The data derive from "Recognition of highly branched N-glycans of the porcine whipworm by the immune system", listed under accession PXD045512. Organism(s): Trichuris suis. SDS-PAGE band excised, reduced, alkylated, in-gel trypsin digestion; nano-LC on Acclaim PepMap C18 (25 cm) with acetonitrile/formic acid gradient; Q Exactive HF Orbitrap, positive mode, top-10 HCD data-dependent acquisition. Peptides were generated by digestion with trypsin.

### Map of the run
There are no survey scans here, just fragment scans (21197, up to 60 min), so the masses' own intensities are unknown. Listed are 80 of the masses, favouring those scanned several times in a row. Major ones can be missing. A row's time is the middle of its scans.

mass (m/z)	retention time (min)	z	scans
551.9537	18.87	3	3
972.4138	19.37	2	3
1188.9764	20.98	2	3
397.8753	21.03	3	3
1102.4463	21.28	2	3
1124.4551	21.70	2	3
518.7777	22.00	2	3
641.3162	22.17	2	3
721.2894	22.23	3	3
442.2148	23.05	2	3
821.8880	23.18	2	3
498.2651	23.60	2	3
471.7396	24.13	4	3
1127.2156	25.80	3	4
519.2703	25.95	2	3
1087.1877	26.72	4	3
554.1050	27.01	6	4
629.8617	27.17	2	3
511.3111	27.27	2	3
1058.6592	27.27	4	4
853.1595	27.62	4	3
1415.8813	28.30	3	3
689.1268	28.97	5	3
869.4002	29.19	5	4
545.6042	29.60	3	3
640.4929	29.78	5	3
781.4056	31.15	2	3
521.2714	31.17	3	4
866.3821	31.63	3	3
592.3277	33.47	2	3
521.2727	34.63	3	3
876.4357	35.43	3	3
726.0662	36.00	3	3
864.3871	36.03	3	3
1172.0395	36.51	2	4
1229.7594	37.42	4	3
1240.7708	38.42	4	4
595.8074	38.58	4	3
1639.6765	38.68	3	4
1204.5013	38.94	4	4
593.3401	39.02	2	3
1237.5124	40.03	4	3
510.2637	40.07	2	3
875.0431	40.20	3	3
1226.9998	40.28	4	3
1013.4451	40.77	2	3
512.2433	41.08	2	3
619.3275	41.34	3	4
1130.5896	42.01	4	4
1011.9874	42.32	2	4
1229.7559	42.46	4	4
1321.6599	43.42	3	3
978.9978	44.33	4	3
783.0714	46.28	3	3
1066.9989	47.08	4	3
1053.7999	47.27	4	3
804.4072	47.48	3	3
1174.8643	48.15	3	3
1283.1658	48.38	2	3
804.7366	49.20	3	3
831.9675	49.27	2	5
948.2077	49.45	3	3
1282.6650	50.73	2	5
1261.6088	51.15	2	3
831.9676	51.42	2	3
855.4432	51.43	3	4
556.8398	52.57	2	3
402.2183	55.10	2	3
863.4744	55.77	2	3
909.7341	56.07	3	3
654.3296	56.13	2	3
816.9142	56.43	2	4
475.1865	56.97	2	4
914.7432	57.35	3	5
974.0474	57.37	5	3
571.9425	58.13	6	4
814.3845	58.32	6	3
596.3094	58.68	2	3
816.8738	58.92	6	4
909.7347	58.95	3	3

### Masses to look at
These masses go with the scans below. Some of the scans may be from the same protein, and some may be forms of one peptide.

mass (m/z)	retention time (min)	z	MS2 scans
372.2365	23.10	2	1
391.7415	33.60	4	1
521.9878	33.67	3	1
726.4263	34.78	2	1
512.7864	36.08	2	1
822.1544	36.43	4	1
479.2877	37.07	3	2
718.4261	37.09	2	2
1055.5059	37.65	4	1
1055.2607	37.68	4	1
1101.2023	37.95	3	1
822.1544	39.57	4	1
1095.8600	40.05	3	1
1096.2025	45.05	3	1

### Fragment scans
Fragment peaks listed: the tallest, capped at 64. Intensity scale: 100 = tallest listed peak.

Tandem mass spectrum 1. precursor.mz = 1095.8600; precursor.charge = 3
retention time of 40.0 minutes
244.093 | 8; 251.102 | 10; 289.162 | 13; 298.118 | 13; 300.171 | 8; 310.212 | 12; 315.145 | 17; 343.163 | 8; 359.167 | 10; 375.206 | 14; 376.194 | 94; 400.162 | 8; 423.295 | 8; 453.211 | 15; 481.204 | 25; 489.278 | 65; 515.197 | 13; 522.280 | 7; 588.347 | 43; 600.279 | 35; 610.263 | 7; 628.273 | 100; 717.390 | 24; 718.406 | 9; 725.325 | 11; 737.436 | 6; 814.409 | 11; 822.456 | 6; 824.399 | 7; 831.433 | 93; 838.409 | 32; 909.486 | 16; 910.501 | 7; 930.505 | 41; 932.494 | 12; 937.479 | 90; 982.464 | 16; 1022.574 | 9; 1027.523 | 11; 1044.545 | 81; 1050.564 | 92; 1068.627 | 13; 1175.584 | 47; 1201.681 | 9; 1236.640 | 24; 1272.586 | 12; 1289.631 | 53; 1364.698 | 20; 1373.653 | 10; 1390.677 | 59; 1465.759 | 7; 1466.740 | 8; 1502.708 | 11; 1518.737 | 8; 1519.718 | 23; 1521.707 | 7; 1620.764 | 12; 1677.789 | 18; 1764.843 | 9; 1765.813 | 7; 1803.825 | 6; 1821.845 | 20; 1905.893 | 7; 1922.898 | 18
Sequence: LDDHFPLVIWQTGSGTQTNMNVNEVISNR (confidence 90%)
Peaks accounted for: 244.093: int. NE | 289.162: y2 | 300.171: int. IW | 310.212: int. PLV | 315.145: int. WQ | 343.163: int. VNE | 359.167: y3-17 | 376.194: y3 | 400.162: int. DHF | 423.295: int. PLVI | 453.211: a4 | 481.204: b4 | 489.278: y4 | 588.347: y5 | 600.279: a5 | 610.263: b5-18 | 628.273: b5 | 717.390: y6 | 725.325: b6 | 737.436: int. PLVIWQ | 814.409: y7-17 | 831.433: y7 | 838.409: b7 | 909.486: a8 | 930.505: y8 | 937.479: b8 | 1022.574: a9 | 1027.523: y9-17 | 1044.545: y9 | 1050.564: b9 | 1175.584: y10 | 1236.640: b10 | 1289.631: y11 | 1364.698: b11 | 1373.653: y12-17 | 1390.677: y12 | 1465.759: b12 | 1518.737: y13 | 1803.825: y17-17

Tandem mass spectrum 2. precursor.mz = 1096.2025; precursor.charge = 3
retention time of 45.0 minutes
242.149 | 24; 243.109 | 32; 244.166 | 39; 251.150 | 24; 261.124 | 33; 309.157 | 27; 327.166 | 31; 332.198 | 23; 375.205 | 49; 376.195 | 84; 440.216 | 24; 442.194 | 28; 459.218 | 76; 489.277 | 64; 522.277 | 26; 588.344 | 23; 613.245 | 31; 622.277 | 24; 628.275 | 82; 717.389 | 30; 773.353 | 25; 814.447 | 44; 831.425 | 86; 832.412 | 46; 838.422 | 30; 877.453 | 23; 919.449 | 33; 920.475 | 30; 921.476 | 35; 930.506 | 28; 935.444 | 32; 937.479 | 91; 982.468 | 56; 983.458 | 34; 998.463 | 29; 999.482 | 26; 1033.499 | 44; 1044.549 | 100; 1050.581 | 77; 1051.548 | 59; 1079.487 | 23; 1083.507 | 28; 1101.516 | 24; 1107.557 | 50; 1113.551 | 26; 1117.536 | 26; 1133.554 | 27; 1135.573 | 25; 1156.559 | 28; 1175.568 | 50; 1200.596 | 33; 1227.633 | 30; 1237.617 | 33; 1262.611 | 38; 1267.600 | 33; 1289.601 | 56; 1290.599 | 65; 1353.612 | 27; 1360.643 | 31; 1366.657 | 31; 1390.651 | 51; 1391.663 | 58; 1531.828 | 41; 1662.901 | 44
Relative to scan 1, this peptide measures about 1.03 Da heavier. Shared peaks include that scan's y3, y4, y5, y6, y7, y8, y9 and y10.
Sequence: LDDHFPLVIWQTGSGTQTN[Deamidated]MNVNEVISNR (confidence 90%)
Peaks accounted for: 376.195: y3 | 489.277: y4 | 588.344: y5 | 628.275: b5 | 717.389: y6 | 831.425: y7 | 838.422: b7 | 930.506: y8 | 937.479: b8 | 1044.549: y9 | 1050.581: b9 | 1175.568: y10 | 1290.599: y11 | 1390.651: b25-18^2+ | 1391.663: y12

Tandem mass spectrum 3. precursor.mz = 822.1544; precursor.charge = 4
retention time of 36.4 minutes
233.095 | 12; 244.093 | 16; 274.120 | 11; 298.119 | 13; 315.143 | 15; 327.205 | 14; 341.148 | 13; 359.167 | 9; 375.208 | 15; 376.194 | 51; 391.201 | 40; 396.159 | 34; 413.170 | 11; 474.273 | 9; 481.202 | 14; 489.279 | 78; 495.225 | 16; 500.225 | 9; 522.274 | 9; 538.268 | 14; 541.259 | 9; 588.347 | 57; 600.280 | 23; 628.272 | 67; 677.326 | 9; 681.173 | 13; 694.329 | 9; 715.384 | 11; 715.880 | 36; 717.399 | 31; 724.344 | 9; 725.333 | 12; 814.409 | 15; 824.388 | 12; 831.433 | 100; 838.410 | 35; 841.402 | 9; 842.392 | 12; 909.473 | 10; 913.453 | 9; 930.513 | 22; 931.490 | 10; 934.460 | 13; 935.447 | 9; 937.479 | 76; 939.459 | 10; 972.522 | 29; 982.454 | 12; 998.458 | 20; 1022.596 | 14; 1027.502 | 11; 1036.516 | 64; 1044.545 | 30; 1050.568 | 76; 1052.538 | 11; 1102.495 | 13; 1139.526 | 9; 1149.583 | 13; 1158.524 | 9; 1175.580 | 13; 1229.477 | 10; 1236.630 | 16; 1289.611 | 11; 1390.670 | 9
The same neutral mass as scan 1, in a different charge state, but 4 min earlier. Shared peaks include that scan's y5, y6, y7, y8, y9, y10, y11 and y12.
Sequence: LDDHFPLVIWQTGSGTQTNMNVNEVISNR (confidence 99%)
Peaks accounted for: 244.093: int. NE | 315.143: int. WQ | 359.167: y3-17 | 376.194: y3 | 481.202: b4 | 489.279: y4 | 588.347: y5 | 600.280: a5 | 628.272: b5 | 717.399: y6 | 725.333: b6 | 814.409: y7-17 | 831.433: y7 | 838.410: b7 | 930.513: y8 | 937.479: b8 | 939.459: b17-18^2+ | 1027.502: y9-17 | 1044.545: y9 | 1050.568: b9 | 1175.580: y10 | 1236.630: b10 | 1289.611: y11 | 1390.670: y12

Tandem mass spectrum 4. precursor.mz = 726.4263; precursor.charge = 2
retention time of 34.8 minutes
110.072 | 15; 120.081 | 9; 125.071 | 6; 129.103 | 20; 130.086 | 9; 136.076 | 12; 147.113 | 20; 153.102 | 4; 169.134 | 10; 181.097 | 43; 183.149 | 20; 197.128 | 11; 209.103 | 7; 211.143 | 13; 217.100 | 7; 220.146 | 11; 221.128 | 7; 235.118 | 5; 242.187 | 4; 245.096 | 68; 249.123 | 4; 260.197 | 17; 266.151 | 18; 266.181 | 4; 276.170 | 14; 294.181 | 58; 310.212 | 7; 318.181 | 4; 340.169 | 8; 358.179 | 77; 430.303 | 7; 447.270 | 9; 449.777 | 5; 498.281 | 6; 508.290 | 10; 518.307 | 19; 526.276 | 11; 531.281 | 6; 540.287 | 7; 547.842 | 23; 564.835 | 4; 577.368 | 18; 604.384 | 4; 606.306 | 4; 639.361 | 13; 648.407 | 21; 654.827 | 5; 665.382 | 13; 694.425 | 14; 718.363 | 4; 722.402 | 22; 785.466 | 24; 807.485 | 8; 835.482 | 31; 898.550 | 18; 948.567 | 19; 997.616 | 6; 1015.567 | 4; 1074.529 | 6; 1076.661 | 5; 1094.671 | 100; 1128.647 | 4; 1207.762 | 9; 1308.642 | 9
Sequence: M[Oxidation]PLPVIHAFGILK (confidence 99%)
Peaks accounted for: 110.072: immonium H | 120.081: immonium F | 129.103: y1-18 | 130.086: y1-17 | 147.113: y1 | 169.134: int. PV-28 | 181.097: b2-64 | 183.149: int. PL-28 | 197.128: int. PV | 209.103: int. HA | 211.143: int. PL | 217.100: a2 | 242.187: y2-18 | 245.096: b2 | 260.197: y2 | 294.181: b3-64 | 310.212: int. LPV | 318.181: int. FGI | 340.169: b3-18 | 358.179: b3 | 430.303: y4 | 447.270: int. PVIH | 449.777: y8^2+ | 518.307: int. PVIHA | 531.281: b10-18^2+ | 540.287: b10^2+ | 547.842: y10^2+ | 577.368: y5 | 604.384: y11^2+ | 648.407: y6 | 694.425: p-64^2+ | 785.466: y7 | 898.550: y8 | 997.616: y9 | 1015.567: b10-64 | 1094.671: y10 | 1207.762: y11

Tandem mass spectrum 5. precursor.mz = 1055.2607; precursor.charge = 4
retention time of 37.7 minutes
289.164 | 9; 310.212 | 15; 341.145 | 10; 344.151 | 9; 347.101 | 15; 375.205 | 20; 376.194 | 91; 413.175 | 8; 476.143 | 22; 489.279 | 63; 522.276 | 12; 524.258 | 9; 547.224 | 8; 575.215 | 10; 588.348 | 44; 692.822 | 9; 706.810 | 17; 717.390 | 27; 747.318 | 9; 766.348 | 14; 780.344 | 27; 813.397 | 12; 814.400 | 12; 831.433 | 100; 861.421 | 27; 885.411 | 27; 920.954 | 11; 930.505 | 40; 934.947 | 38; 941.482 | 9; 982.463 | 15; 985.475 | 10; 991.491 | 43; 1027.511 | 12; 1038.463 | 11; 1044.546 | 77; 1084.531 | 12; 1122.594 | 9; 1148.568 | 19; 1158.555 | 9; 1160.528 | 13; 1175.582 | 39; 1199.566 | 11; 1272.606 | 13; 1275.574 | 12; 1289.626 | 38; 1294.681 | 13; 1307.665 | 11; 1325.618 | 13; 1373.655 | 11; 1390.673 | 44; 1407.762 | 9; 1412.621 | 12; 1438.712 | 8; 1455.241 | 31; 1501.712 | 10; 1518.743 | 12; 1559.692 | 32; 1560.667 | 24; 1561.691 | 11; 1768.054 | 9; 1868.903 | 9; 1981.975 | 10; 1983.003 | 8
Sequence: AC[Carbamidomethyl]DEVTAGKLDDHFPLVIWQTGSGTQTNMNVNEVISNR selected as M+1 (confidence 98%)
Peaks accounted for: 289.164: y2 | 310.212: int. PLV | 347.101: b3 | 376.194: y3 | 476.143: b4 | 489.279: y4 | 547.224: a5 | 575.215: b5 | 588.348: y5 | 706.810: b13^2+ | 717.390: y6 | 780.344: b14^2+ | 814.400: y7-17 | 831.433: y7 | 885.411: b16^2+ | 930.505: y8 | 934.947: b17^2+ | 991.491: b18^2+ | 1027.511: y9-17 | 1044.546: y9 | 1084.531: b19^2+ | 1148.568: b20^2+ | 1158.555: y10-17 | 1160.528: b11 | 1175.582: y10 | 1272.606: y11-17 | 1289.626: y11 | 1373.655: y12-17 | 1390.673: y12 | 1412.621: b13 | 1501.712: y13-17 | 1518.743: y13 | 1559.692: b14 | 1868.903: b17 | 1981.975: b18

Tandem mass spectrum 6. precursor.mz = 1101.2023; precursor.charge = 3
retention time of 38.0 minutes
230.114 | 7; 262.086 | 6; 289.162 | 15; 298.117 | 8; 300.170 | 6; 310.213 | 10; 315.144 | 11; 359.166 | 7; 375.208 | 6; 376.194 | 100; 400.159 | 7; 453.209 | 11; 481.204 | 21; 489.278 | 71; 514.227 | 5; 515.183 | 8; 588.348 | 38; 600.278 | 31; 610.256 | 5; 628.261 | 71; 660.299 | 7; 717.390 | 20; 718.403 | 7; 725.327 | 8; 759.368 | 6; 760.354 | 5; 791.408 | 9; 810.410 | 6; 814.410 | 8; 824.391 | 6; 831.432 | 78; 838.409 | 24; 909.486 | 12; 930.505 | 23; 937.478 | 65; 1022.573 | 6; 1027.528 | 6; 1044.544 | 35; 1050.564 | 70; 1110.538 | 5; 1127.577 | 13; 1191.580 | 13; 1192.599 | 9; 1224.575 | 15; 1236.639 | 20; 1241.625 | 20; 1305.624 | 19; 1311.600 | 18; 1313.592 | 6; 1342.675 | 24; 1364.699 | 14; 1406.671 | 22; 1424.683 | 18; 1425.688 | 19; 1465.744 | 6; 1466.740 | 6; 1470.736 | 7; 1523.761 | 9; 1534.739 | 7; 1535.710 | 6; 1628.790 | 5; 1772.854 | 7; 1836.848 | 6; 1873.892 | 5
Compared with scan 3, the neutral mass is about 16.00 Da heavier. Recurring here: that scan's b10, y3, y4, y5, y6, y7, y8 and y9. Moved by the same mass: scan 3's y10 to 1191.580, y11 to 1305.624, y12 to 1406.671.
Sequence: LDDHFPLVIWQTGSGTQTNM[Oxidation]NVNEVISNR (confidence 99%)
Peaks accounted for: 230.114: int. QT | 262.086: int. NM[Oxidation] | 289.162: y2 | 300.170: int. IW | 310.213: int. PLV | 315.144: int. WQ | 359.166: y3-17 | 376.194: y3 | 400.159: int. DHF | 453.209: a4 | 481.204: b4 | 489.278: y4 | 588.348: y5 | 610.256: b5-18 | 717.390: y6 | 725.327: b6 | 810.410: a7 | 814.410: y7-17 | 831.432: y7 | 838.409: b7 | 909.486: a8 | 930.505: y8 | 937.478: b8 | 1022.573: a9 | 1044.544: y9 | 1050.564: b9 | 1127.577: y10-64 | 1191.580: y10 | 1236.639: b10 | 1241.625: y11-64 | 1305.624: y11 | 1342.675: y12-64 | 1364.699: b11 | 1406.671: y12 | 1465.744: b12 | 1466.740: b12 M+1 | 1470.736: y26-18^2+ | 1534.739: y13 | 1628.790: y15-64 | 1772.854: y17-64 | 1836.848: y17 | 1873.892: y18-64

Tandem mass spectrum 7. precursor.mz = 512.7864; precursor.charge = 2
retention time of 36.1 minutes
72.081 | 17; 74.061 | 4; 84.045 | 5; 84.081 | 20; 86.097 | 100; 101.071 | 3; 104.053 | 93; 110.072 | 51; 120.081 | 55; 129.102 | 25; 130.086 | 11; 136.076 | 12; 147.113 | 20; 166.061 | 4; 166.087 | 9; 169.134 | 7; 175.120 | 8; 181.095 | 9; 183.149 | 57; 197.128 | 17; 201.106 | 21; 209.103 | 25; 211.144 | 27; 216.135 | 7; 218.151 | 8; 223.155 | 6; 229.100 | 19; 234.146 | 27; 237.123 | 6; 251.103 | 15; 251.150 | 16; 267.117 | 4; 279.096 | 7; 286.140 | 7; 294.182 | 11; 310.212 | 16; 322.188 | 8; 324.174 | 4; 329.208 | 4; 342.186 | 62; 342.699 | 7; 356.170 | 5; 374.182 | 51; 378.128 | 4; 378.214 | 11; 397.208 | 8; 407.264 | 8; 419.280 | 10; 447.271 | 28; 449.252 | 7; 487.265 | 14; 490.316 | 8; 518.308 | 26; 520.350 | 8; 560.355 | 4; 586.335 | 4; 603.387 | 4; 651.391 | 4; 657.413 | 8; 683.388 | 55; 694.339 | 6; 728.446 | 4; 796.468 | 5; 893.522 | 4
Sequence: MPLPVIHAF (confidence 99%)
Peaks accounted for: 72.081: immonium V | 86.097: immonium L/I | 104.053: immonium M | 110.072: immonium H | 120.081: immonium F | 166.087: y1 | 169.134: int. PV-28 | 183.149: int. PL-28 | 197.128: int. PV | 201.106: a2 | 209.103: int. HA | 211.144: int. PL | 223.155: int. IH-28 | 229.100: b2 | 237.123: y2 | 251.150: int. IH | 310.212: int. LPV | 322.188: int. IHA | 324.174: b3-18 | 342.186: b3 | 356.170: y3-18 | 374.182: y3 | 407.264: int. PLPV | 447.271: y8^2+ | 487.265: y4 | 518.308: int. PVIHA | 520.350: int. PLPVI | 586.335: y5 | 651.391: b6 | 657.413: int. PLPVIH | 683.388: y6 | 796.468: y7 | 893.522: y8

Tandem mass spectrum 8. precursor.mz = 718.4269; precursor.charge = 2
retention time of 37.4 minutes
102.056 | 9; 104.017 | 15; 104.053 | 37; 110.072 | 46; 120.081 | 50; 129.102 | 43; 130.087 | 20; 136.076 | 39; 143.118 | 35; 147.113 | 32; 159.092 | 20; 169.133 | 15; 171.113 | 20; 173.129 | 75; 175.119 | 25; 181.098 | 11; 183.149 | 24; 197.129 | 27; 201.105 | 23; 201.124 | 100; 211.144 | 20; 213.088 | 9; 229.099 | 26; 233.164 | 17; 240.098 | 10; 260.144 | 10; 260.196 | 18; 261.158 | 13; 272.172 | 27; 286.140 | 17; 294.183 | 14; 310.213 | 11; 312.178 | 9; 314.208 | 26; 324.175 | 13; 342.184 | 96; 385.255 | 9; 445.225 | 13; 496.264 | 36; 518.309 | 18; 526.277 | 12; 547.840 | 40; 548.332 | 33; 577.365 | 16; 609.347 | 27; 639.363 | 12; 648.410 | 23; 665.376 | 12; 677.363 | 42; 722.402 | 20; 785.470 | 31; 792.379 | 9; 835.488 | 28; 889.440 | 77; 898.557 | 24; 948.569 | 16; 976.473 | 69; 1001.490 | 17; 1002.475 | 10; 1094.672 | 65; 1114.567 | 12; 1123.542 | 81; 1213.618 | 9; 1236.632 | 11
Against scan 4, the neutral mass is about 16.00 Da lighter. Recurring here: that scan's y1, y2, y5, y6, y7, y8, y10 and y10^2+. Shifted by that mass: scan 4's b2 to 229.099, b3 to 342.184.
Sequence: MPLPVIHAFGILK (confidence 99%)
Peaks accounted for: 104.053: immonium M | 110.072: immonium H | 120.081: immonium F | 129.102: y1-18 | 130.087: y1-17 | 147.113: y1 | 201.105: a2 | 229.099: b2 | 260.196: y2 | 310.213: int. LPV | 324.175: b3-18 | 342.184: b3 | 518.309: int. PVIHA | 547.840: y10^2+ | 577.365: y5 | 648.410: y6 | 665.376: int. PVIHAF | 785.470: y7 | 898.557: y8 | 1094.672: y10
Likely interfering peptide: SLIFSPDEYIPR (2+, m/z 718.87): 175.119: y1 | 201.124: b2 | 272.172: y2 | 314.208: b3 | 385.255: y3 | 677.363: y5 | 889.440: y7 | 976.473: y8 | 1123.542: y9 | 1236.632: y10

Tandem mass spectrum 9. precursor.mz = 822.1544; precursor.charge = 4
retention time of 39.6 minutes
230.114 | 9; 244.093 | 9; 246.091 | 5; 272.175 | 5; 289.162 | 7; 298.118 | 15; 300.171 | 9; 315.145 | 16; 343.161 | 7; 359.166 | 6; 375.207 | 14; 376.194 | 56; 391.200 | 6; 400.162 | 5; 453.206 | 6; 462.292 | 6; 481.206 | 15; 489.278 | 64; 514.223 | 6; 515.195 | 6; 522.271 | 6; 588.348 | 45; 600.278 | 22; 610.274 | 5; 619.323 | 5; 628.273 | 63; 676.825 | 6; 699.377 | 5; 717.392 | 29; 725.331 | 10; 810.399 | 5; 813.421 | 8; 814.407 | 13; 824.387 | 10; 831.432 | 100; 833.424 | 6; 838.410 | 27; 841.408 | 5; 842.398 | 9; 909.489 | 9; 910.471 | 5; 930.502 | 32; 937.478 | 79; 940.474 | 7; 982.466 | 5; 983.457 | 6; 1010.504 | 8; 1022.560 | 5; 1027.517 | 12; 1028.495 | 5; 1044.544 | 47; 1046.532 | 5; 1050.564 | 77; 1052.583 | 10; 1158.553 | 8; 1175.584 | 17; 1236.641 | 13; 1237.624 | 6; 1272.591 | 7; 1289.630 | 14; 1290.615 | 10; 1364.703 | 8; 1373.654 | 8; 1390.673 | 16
Same precursor as scan 3, but 3 min later. Shared peaks include scan 3's y5, y6, y7, y8, y9, y10, y11 and y12.
Sequence: LDDHFPLVIWQTGSGTQTNMNVNEVISNR (confidence 99%)
Peaks accounted for: 230.114: int. QT | 244.093: int. NE | 246.091: int. NM | 272.175: int. IW-28 | 289.162: y2 | 300.171: int. IW | 315.145: int. WQ | 343.161: int. VNE | 359.166: y3-17 | 376.194: y3 | 400.162: int. DHF | 481.206: b4 | 489.278: y4 | 588.348: y5 | 600.278: a5 | 628.273: b5 | 699.377: y6-18 | 717.392: y6 | 725.331: b6 | 810.399: y14^2+ | 813.421: y7-18 | 814.407: y7-17 | 831.432: y7 | 838.410: b7 | 909.489: a8 | 930.502: y8 | 937.478: b8 | 1027.517: y9-17 | 1044.544: y9 | 1050.564: b9 | 1158.553: y10-17 | 1175.584: y10 | 1236.641: b10 | 1272.591: y11-17 | 1289.630: y11 | 1364.703: b11 | 1373.654: y12-17 | 1390.673: y12

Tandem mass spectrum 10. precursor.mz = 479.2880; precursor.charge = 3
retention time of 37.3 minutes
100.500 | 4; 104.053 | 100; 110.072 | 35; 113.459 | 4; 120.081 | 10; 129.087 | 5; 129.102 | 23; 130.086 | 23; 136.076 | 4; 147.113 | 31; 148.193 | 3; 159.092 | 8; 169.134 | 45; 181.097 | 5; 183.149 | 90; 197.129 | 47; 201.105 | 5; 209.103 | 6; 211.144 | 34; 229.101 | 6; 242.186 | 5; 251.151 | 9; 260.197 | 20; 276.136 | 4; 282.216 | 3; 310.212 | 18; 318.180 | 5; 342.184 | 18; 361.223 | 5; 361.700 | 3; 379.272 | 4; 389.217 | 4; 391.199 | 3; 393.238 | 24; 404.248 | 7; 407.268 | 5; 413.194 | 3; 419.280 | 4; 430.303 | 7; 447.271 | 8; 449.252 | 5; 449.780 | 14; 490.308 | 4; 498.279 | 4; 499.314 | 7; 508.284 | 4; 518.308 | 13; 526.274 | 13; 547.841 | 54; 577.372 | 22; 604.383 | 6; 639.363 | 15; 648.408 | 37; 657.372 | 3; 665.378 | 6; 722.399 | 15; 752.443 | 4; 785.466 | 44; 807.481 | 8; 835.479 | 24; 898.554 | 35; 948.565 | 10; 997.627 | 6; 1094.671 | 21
The same neutral mass as scan 8, in a different charge state and at about the same time. Shared peaks include that scan's y1, y2, y5, y6, y7, y8, y10 and y10^2+.
Sequence: MPLPVIHAFGILK (confidence 99%)
Peaks accounted for: 104.053: immonium M | 110.072: immonium H | 120.081: immonium F | 129.102: y1-18 | 130.086: y1-17 | 147.113: y1 | 169.134: int. PV-28 | 183.149: int. PL-28 | 197.129: int. PV | 201.105: a2 | 209.103: int. HA | 211.144: int. PL | 229.101: b2 | 242.186: y2-18 | 251.151: int. IH | 260.197: y2 | 276.136: int. AFG | 310.212: int. LPV | 318.180: int. FGI | 342.184: b3 | 389.217: int. AFGI | 393.238: y7^2+ | 407.268: int. PLPV | 413.194: int. HAFG | 430.303: y4 | 447.271: int. PVIH | 449.780: y8^2+ | 499.314: y9^2+ | 518.308: int. PVIHA | 547.841: y10^2+ | 577.372: y5 | 604.383: y11^2+ | 648.408: y6 | 665.378: int. PVIHAF | 785.466: y7 | 898.554: y8 | 997.627: y9 | 1094.671: y10

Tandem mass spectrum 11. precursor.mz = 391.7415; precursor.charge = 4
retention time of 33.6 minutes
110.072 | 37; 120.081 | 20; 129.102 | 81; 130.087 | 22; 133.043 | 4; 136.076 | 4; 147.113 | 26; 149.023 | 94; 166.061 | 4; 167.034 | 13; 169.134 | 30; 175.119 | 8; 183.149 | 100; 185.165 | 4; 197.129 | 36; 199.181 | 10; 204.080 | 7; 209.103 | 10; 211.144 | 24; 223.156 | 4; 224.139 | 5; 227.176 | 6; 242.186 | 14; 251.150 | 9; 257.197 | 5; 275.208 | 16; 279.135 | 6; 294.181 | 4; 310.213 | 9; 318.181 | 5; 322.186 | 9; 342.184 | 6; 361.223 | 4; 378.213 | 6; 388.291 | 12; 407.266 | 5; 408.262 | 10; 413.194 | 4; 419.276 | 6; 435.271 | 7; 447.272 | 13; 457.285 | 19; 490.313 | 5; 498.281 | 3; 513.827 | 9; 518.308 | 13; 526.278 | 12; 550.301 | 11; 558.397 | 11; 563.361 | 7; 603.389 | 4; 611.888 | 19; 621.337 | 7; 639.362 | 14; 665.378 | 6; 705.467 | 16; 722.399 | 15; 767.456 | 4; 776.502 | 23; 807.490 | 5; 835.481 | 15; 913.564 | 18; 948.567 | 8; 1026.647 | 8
Against scan 10, the neutral mass is about 128.09 Da heavier. The peaks in common include scan 10's b3 and y1. Moved by the same mass: that scan's y2 to 388.291 (y3 here), y4 to 558.397 (y5 here), y5 to 705.467 (y6 here), y6 to 776.502 (y7 here), y7 to 913.564 (y8 here).
Sequence: MPLPVIHAFGILKK (confidence 99%)
Peaks accounted for: 110.072: immonium H | 120.081: immonium F | 129.102: y1-18 | 130.087: y1-17 | 147.113: y1 | 257.197: y2-18 | 275.208: y2 | 310.213: int. LPV | 318.181: int. FGI | 322.186: int. IHA | 342.184: b3 | 388.291: y3 | 407.266: int. PLPV | 408.262: y11^3+ | 413.194: int. HAFG | 447.272: int. PVIH | 457.285: y8^2+ | 513.827: y9^2+ | 518.308: int. PVIHA | 558.397: y5 | 563.361: y10^2+ | 611.888: y11^2+ | 665.378: int. PVIHAF | 705.467: y6 | 776.502: y7 | 913.564: y8 | 1026.647: y9

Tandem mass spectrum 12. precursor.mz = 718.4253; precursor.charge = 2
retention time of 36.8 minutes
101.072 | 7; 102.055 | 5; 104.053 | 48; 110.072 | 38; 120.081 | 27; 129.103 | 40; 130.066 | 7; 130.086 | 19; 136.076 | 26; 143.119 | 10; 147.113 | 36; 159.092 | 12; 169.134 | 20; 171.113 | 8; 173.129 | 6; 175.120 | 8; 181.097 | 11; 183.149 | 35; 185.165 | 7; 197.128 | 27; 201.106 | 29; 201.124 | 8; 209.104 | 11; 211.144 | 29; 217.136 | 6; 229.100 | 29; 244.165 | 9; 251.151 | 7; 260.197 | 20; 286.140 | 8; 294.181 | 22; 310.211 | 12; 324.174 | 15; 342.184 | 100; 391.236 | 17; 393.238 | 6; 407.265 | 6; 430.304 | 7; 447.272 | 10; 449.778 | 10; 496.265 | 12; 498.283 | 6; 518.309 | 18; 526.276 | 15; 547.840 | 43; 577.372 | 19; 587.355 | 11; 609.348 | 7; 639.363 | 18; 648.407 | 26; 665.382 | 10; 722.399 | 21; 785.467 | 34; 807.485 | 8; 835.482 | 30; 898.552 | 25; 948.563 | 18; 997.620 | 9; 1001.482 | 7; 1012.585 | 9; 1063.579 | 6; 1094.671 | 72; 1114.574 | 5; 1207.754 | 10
Same precursor as scan 8. Recurring here: scan 8's y1, y2, y5, y6, y7, y8, y10 and y10^2+.
Sequence: MPLPVIHAFGILK (confidence 99%)
Peaks accounted for: 104.053: immonium M | 110.072: immonium H | 120.081: immonium F | 129.103: y1-18 | 130.086: y1-17 | 147.113: y1 | 169.134: int. PV-28 | 183.149: int. PL-28 | 197.128: int. PV | 201.106: a2 | 209.104: int. HA | 211.144: int. PL | 229.100: b2 | 251.151: int. IH | 260.197: y2 | 310.211: int. LPV | 324.174: b3-18 | 342.184: b3 | 393.238: y7^2+ | 407.265: int. PLPV | 430.304: y4 | 447.272: int. PVIH | 449.778: y8^2+ | 518.309: int. PVIHA | 547.840: y10^2+ | 577.372: y5 | 648.407: y6 | 665.382: int. PVIHAF | 785.467: y7 | 898.552: y8 | 997.620: y9 | 1063.579: b10 | 1094.671: y10 | 1207.754: y11
Likely interfering peptide: GIDIQQVSVVINYDIPHSR (3+, m/z 718.38): 171.113: b2 | 175.120: y1 | 286.140: b3 | 496.265: y4 | 609.348: y5 | 1001.482: y8

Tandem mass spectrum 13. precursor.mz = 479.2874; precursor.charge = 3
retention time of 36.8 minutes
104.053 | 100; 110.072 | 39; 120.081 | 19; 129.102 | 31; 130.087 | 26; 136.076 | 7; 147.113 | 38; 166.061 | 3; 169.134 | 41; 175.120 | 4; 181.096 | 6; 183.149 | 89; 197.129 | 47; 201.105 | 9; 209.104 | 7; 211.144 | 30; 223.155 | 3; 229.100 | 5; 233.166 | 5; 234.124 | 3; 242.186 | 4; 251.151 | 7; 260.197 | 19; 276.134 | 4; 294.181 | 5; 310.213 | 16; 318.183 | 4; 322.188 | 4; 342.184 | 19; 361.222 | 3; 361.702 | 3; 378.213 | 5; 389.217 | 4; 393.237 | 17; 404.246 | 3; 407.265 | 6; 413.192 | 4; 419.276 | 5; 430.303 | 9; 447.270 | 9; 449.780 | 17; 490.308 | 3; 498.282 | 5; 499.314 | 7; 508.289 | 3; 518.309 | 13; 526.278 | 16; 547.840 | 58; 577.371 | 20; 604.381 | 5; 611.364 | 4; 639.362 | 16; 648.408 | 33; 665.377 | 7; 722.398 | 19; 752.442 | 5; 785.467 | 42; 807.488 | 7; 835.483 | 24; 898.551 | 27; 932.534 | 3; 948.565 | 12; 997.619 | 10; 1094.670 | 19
Same neutral mass as scan 8, in a different charge state. Shared peaks include scan 8's y1, y2, y5, y6, y7, y8, y10 and y10^2+.
Sequence: MPLPVIHAFGILK (confidence 99%)
Peaks accounted for: 104.053: immonium M | 110.072: immonium H | 120.081: immonium F | 129.102: y1-18 | 130.087: y1-17 | 147.113: y1 | 169.134: int. PV-28 | 183.149: int. PL-28 | 197.129: int. PV | 201.105: a2 | 209.104: int. HA | 211.144: int. PL | 223.155: int. IH-28 | 229.100: b2 | 242.186: y2-18 | 251.151: int. IH | 260.197: y2 | 276.134: int. AFG | 310.213: int. LPV | 318.183: int. FGI | 322.188: int. IHA | 342.184: b3 | 389.217: int. AFGI | 393.237: y7^2+ | 407.265: int. PLPV | 413.192: int. HAFG | 430.303: y4 | 447.270: int. PVIH | 449.780: y8^2+ | 499.314: y9^2+ | 518.309: int. PVIHA | 547.840: y10^2+ | 577.371: y5 | 604.381: y11^2+ | 648.408: y6 | 665.377: int. PVIHAF | 785.467: y7 | 898.551: y8 | 997.619: y9 | 1094.670: y10

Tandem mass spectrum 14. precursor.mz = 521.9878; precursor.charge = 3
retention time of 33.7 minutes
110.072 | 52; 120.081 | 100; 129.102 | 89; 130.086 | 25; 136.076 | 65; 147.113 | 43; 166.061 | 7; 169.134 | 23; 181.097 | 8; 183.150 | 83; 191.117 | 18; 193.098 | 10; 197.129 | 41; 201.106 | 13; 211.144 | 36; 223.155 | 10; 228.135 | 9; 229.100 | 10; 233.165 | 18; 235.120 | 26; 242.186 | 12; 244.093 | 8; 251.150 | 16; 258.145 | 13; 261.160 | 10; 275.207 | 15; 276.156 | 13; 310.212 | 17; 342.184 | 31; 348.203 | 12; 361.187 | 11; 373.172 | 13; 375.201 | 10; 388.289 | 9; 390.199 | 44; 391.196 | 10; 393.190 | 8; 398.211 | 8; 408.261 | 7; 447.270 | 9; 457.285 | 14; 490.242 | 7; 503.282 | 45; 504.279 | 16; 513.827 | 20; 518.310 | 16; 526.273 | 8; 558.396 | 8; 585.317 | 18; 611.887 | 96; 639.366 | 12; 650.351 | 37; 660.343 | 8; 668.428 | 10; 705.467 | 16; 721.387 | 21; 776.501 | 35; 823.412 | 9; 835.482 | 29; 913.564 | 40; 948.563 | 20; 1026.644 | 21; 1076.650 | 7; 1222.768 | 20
The same neutral mass as scan 11, at another charge and at about the same time. The peaks in common include scan 11's y6, y7, y8, y8^2+, y9, y9^2+, y11^2+ and y11^3+.
Sequence: MPLPVIHAFGILKK (confidence 99%)
Peaks accounted for: 110.072: immonium H | 120.081: immonium F | 129.102: y1-18 | 130.086: y1-17 | 147.113: y1 | 201.106: a2 | 229.100: b2 | 275.207: y2 | 310.212: int. LPV | 342.184: b3 | 388.289: y3 | 408.261: y11^3+ | 447.270: int. PVIH | 457.285: y8^2+ | 513.827: y9^2+ | 518.310: int. PVIHA | 558.396: y5 | 611.887: y11^2+ | 668.428: y12^2+ | 705.467: y6 | 776.501: y7 | 913.564: y8 | 1026.644: y9 | 1222.768: y11

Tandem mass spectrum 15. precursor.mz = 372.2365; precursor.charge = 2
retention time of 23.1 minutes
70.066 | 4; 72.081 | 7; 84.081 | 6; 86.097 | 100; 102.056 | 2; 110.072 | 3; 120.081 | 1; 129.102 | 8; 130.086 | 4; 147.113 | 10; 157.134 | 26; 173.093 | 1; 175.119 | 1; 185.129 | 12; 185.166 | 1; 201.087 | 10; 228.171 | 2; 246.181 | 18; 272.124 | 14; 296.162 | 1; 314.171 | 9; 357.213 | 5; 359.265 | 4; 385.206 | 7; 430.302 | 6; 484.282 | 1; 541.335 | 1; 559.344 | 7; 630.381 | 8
Sequence: LAEAIVK (confidence 99%)
Peaks accounted for: 72.081: immonium V | 84.081: immonium K-17 | 86.097: immonium L/I | 102.056: immonium E | 129.102: y1-18 | 130.086: y1-17 | 147.113: y1 | 157.134: a2 | 173.093: int. AE-28 | 185.129: b2 | 201.087: int. AE | 228.171: y2-18 | 246.181: y2 | 272.124: int. AEA | 296.162: b3-18 | 314.171: b3 | 357.213: a4 | 359.265: y3 | 385.206: b4 | 430.302: y4 | 541.335: y5-18 | 559.344: y5 | 630.381: y6

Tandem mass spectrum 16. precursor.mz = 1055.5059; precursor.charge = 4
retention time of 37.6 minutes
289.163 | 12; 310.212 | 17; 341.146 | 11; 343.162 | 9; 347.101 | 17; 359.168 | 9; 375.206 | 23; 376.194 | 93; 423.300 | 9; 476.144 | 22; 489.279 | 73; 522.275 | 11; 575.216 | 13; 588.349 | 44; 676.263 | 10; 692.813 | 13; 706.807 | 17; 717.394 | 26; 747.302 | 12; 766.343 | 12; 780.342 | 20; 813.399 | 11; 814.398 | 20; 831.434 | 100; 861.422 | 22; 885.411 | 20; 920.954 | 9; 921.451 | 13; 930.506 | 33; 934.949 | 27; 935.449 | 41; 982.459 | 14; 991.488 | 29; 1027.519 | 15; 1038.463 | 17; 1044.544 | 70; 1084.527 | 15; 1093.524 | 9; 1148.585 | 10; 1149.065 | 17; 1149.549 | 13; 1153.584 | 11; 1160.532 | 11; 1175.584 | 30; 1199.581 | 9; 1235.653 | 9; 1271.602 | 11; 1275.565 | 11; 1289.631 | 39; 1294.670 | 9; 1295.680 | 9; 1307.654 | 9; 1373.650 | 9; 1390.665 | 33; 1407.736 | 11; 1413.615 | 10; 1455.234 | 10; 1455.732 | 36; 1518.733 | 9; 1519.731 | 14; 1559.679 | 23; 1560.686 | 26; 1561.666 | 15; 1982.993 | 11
Sequence: AC[Carbamidomethyl]DEVTAGKLDDHFPLVIWQ[Deamidated]TGSGTQTNMNVNEVISNR selected as M+1 (confidence 60%) / AC[Carbamidomethyl]DEVTAGKLDDHFPLVIWQTGSGTQTNMNVNEVISNR selected as M+2 (confidence 30%)
A deamidated peptide is hard to tell from a heavier isotope of the unmodified one.
Peaks accounted for, taking the likeliest candidate: 289.163: y2 | 310.212: int. PLV | 343.162: int. VNE | 347.101: b3 | 359.168: y3-17 | 376.194: y3 | 423.300: int. PLVI | 476.144: b4 | 489.279: y4 | 575.216: b5 | 588.349: y5 | 676.263: b6 | 706.807: b13^2+ | 717.394: y6 | 747.302: b7 | 780.342: b14^2+ | 814.398: y7-17 | 831.434: y7 | 885.411: b16^2+ | 930.506: y8 | 934.949: b17^2+ | 935.449: b17^2+ M+1 | 991.488: b18^2+ | 1027.519: y9-17 | 1044.544: y9 | 1084.527: b19^2+ | 1149.065: b20^2+ | 1160.532: b11 | 1175.584: y10 | 1199.581: b21^2+ | 1271.602: b23^2+ | 1275.565: b12 | 1289.631: y11 | 1373.650: y12-17 | 1390.665: y12 | 1518.733: y13 | 1519.731: y13 M+1 | 1559.679: b14 | 1560.686: b14 M+1

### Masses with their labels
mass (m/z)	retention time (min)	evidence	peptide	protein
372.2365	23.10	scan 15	LAEAIVK	fumarate hydratase (A0A085N670)
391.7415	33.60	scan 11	MPLPVIHAFGILKK	fumarate hydratase (A0A085N670)
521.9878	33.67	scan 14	MPLPVIHAFGILKK	fumarate hydratase (A0A085N670)
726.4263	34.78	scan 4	M[Oxidation]PLPVIHAFGILK	fumarate hydratase (A0A085N670)
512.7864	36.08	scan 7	MPLPVIHAF	fumarate hydratase (A0A085N670)
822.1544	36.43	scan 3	LDDHFPLVIWQTGSGTQTNMNVNEVISNR	fumarate hydratase (A0A085N670)
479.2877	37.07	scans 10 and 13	MPLPVIHAFGILK	fumarate hydratase (A0A085N670)
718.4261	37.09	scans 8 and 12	MPLPVIHAFGILK	fumarate hydratase (A0A085N670)
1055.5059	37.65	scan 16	AC[Carbamidomethyl]DEVTAGKLDDHFPLVIWQ[Deamidated]TGSGTQTNMNVNEVISNR selected as M+1 (uncertain)	fumarate hydratase (A0A085N670)
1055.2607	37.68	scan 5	AC[Carbamidomethyl]DEVTAGKLDDHFPLVIWQTGSGTQTNMNVNEVISNR selected as M+1	fumarate hydratase (A0A085N670)
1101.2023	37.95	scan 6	LDDHFPLVIWQTGSGTQTNM[Oxidation]NVNEVISNR	fumarate hydratase (A0A085N670)
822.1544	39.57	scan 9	LDDHFPLVIWQTGSGTQTNMNVNEVISNR	fumarate hydratase (A0A085N670)
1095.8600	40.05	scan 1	LDDHFPLVIWQTGSGTQTNMNVNEVISNR	fumarate hydratase (A0A085N670)
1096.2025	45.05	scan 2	LDDHFPLVIWQTGSGTQTN[Deamidated]MNVNEVISNR	fumarate hydratase (A0A085N670)

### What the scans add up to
- Scans 1, 2, 3, 4, 5, 6, 7, 8, 9, 10, 11, 12, 13, 14, 15 and 16: 6 peptides of fumarate hydratase (M514_11547, A0A085N670). These scans cover residues 1029-1042 and 1057-1101 of its 1459 residues.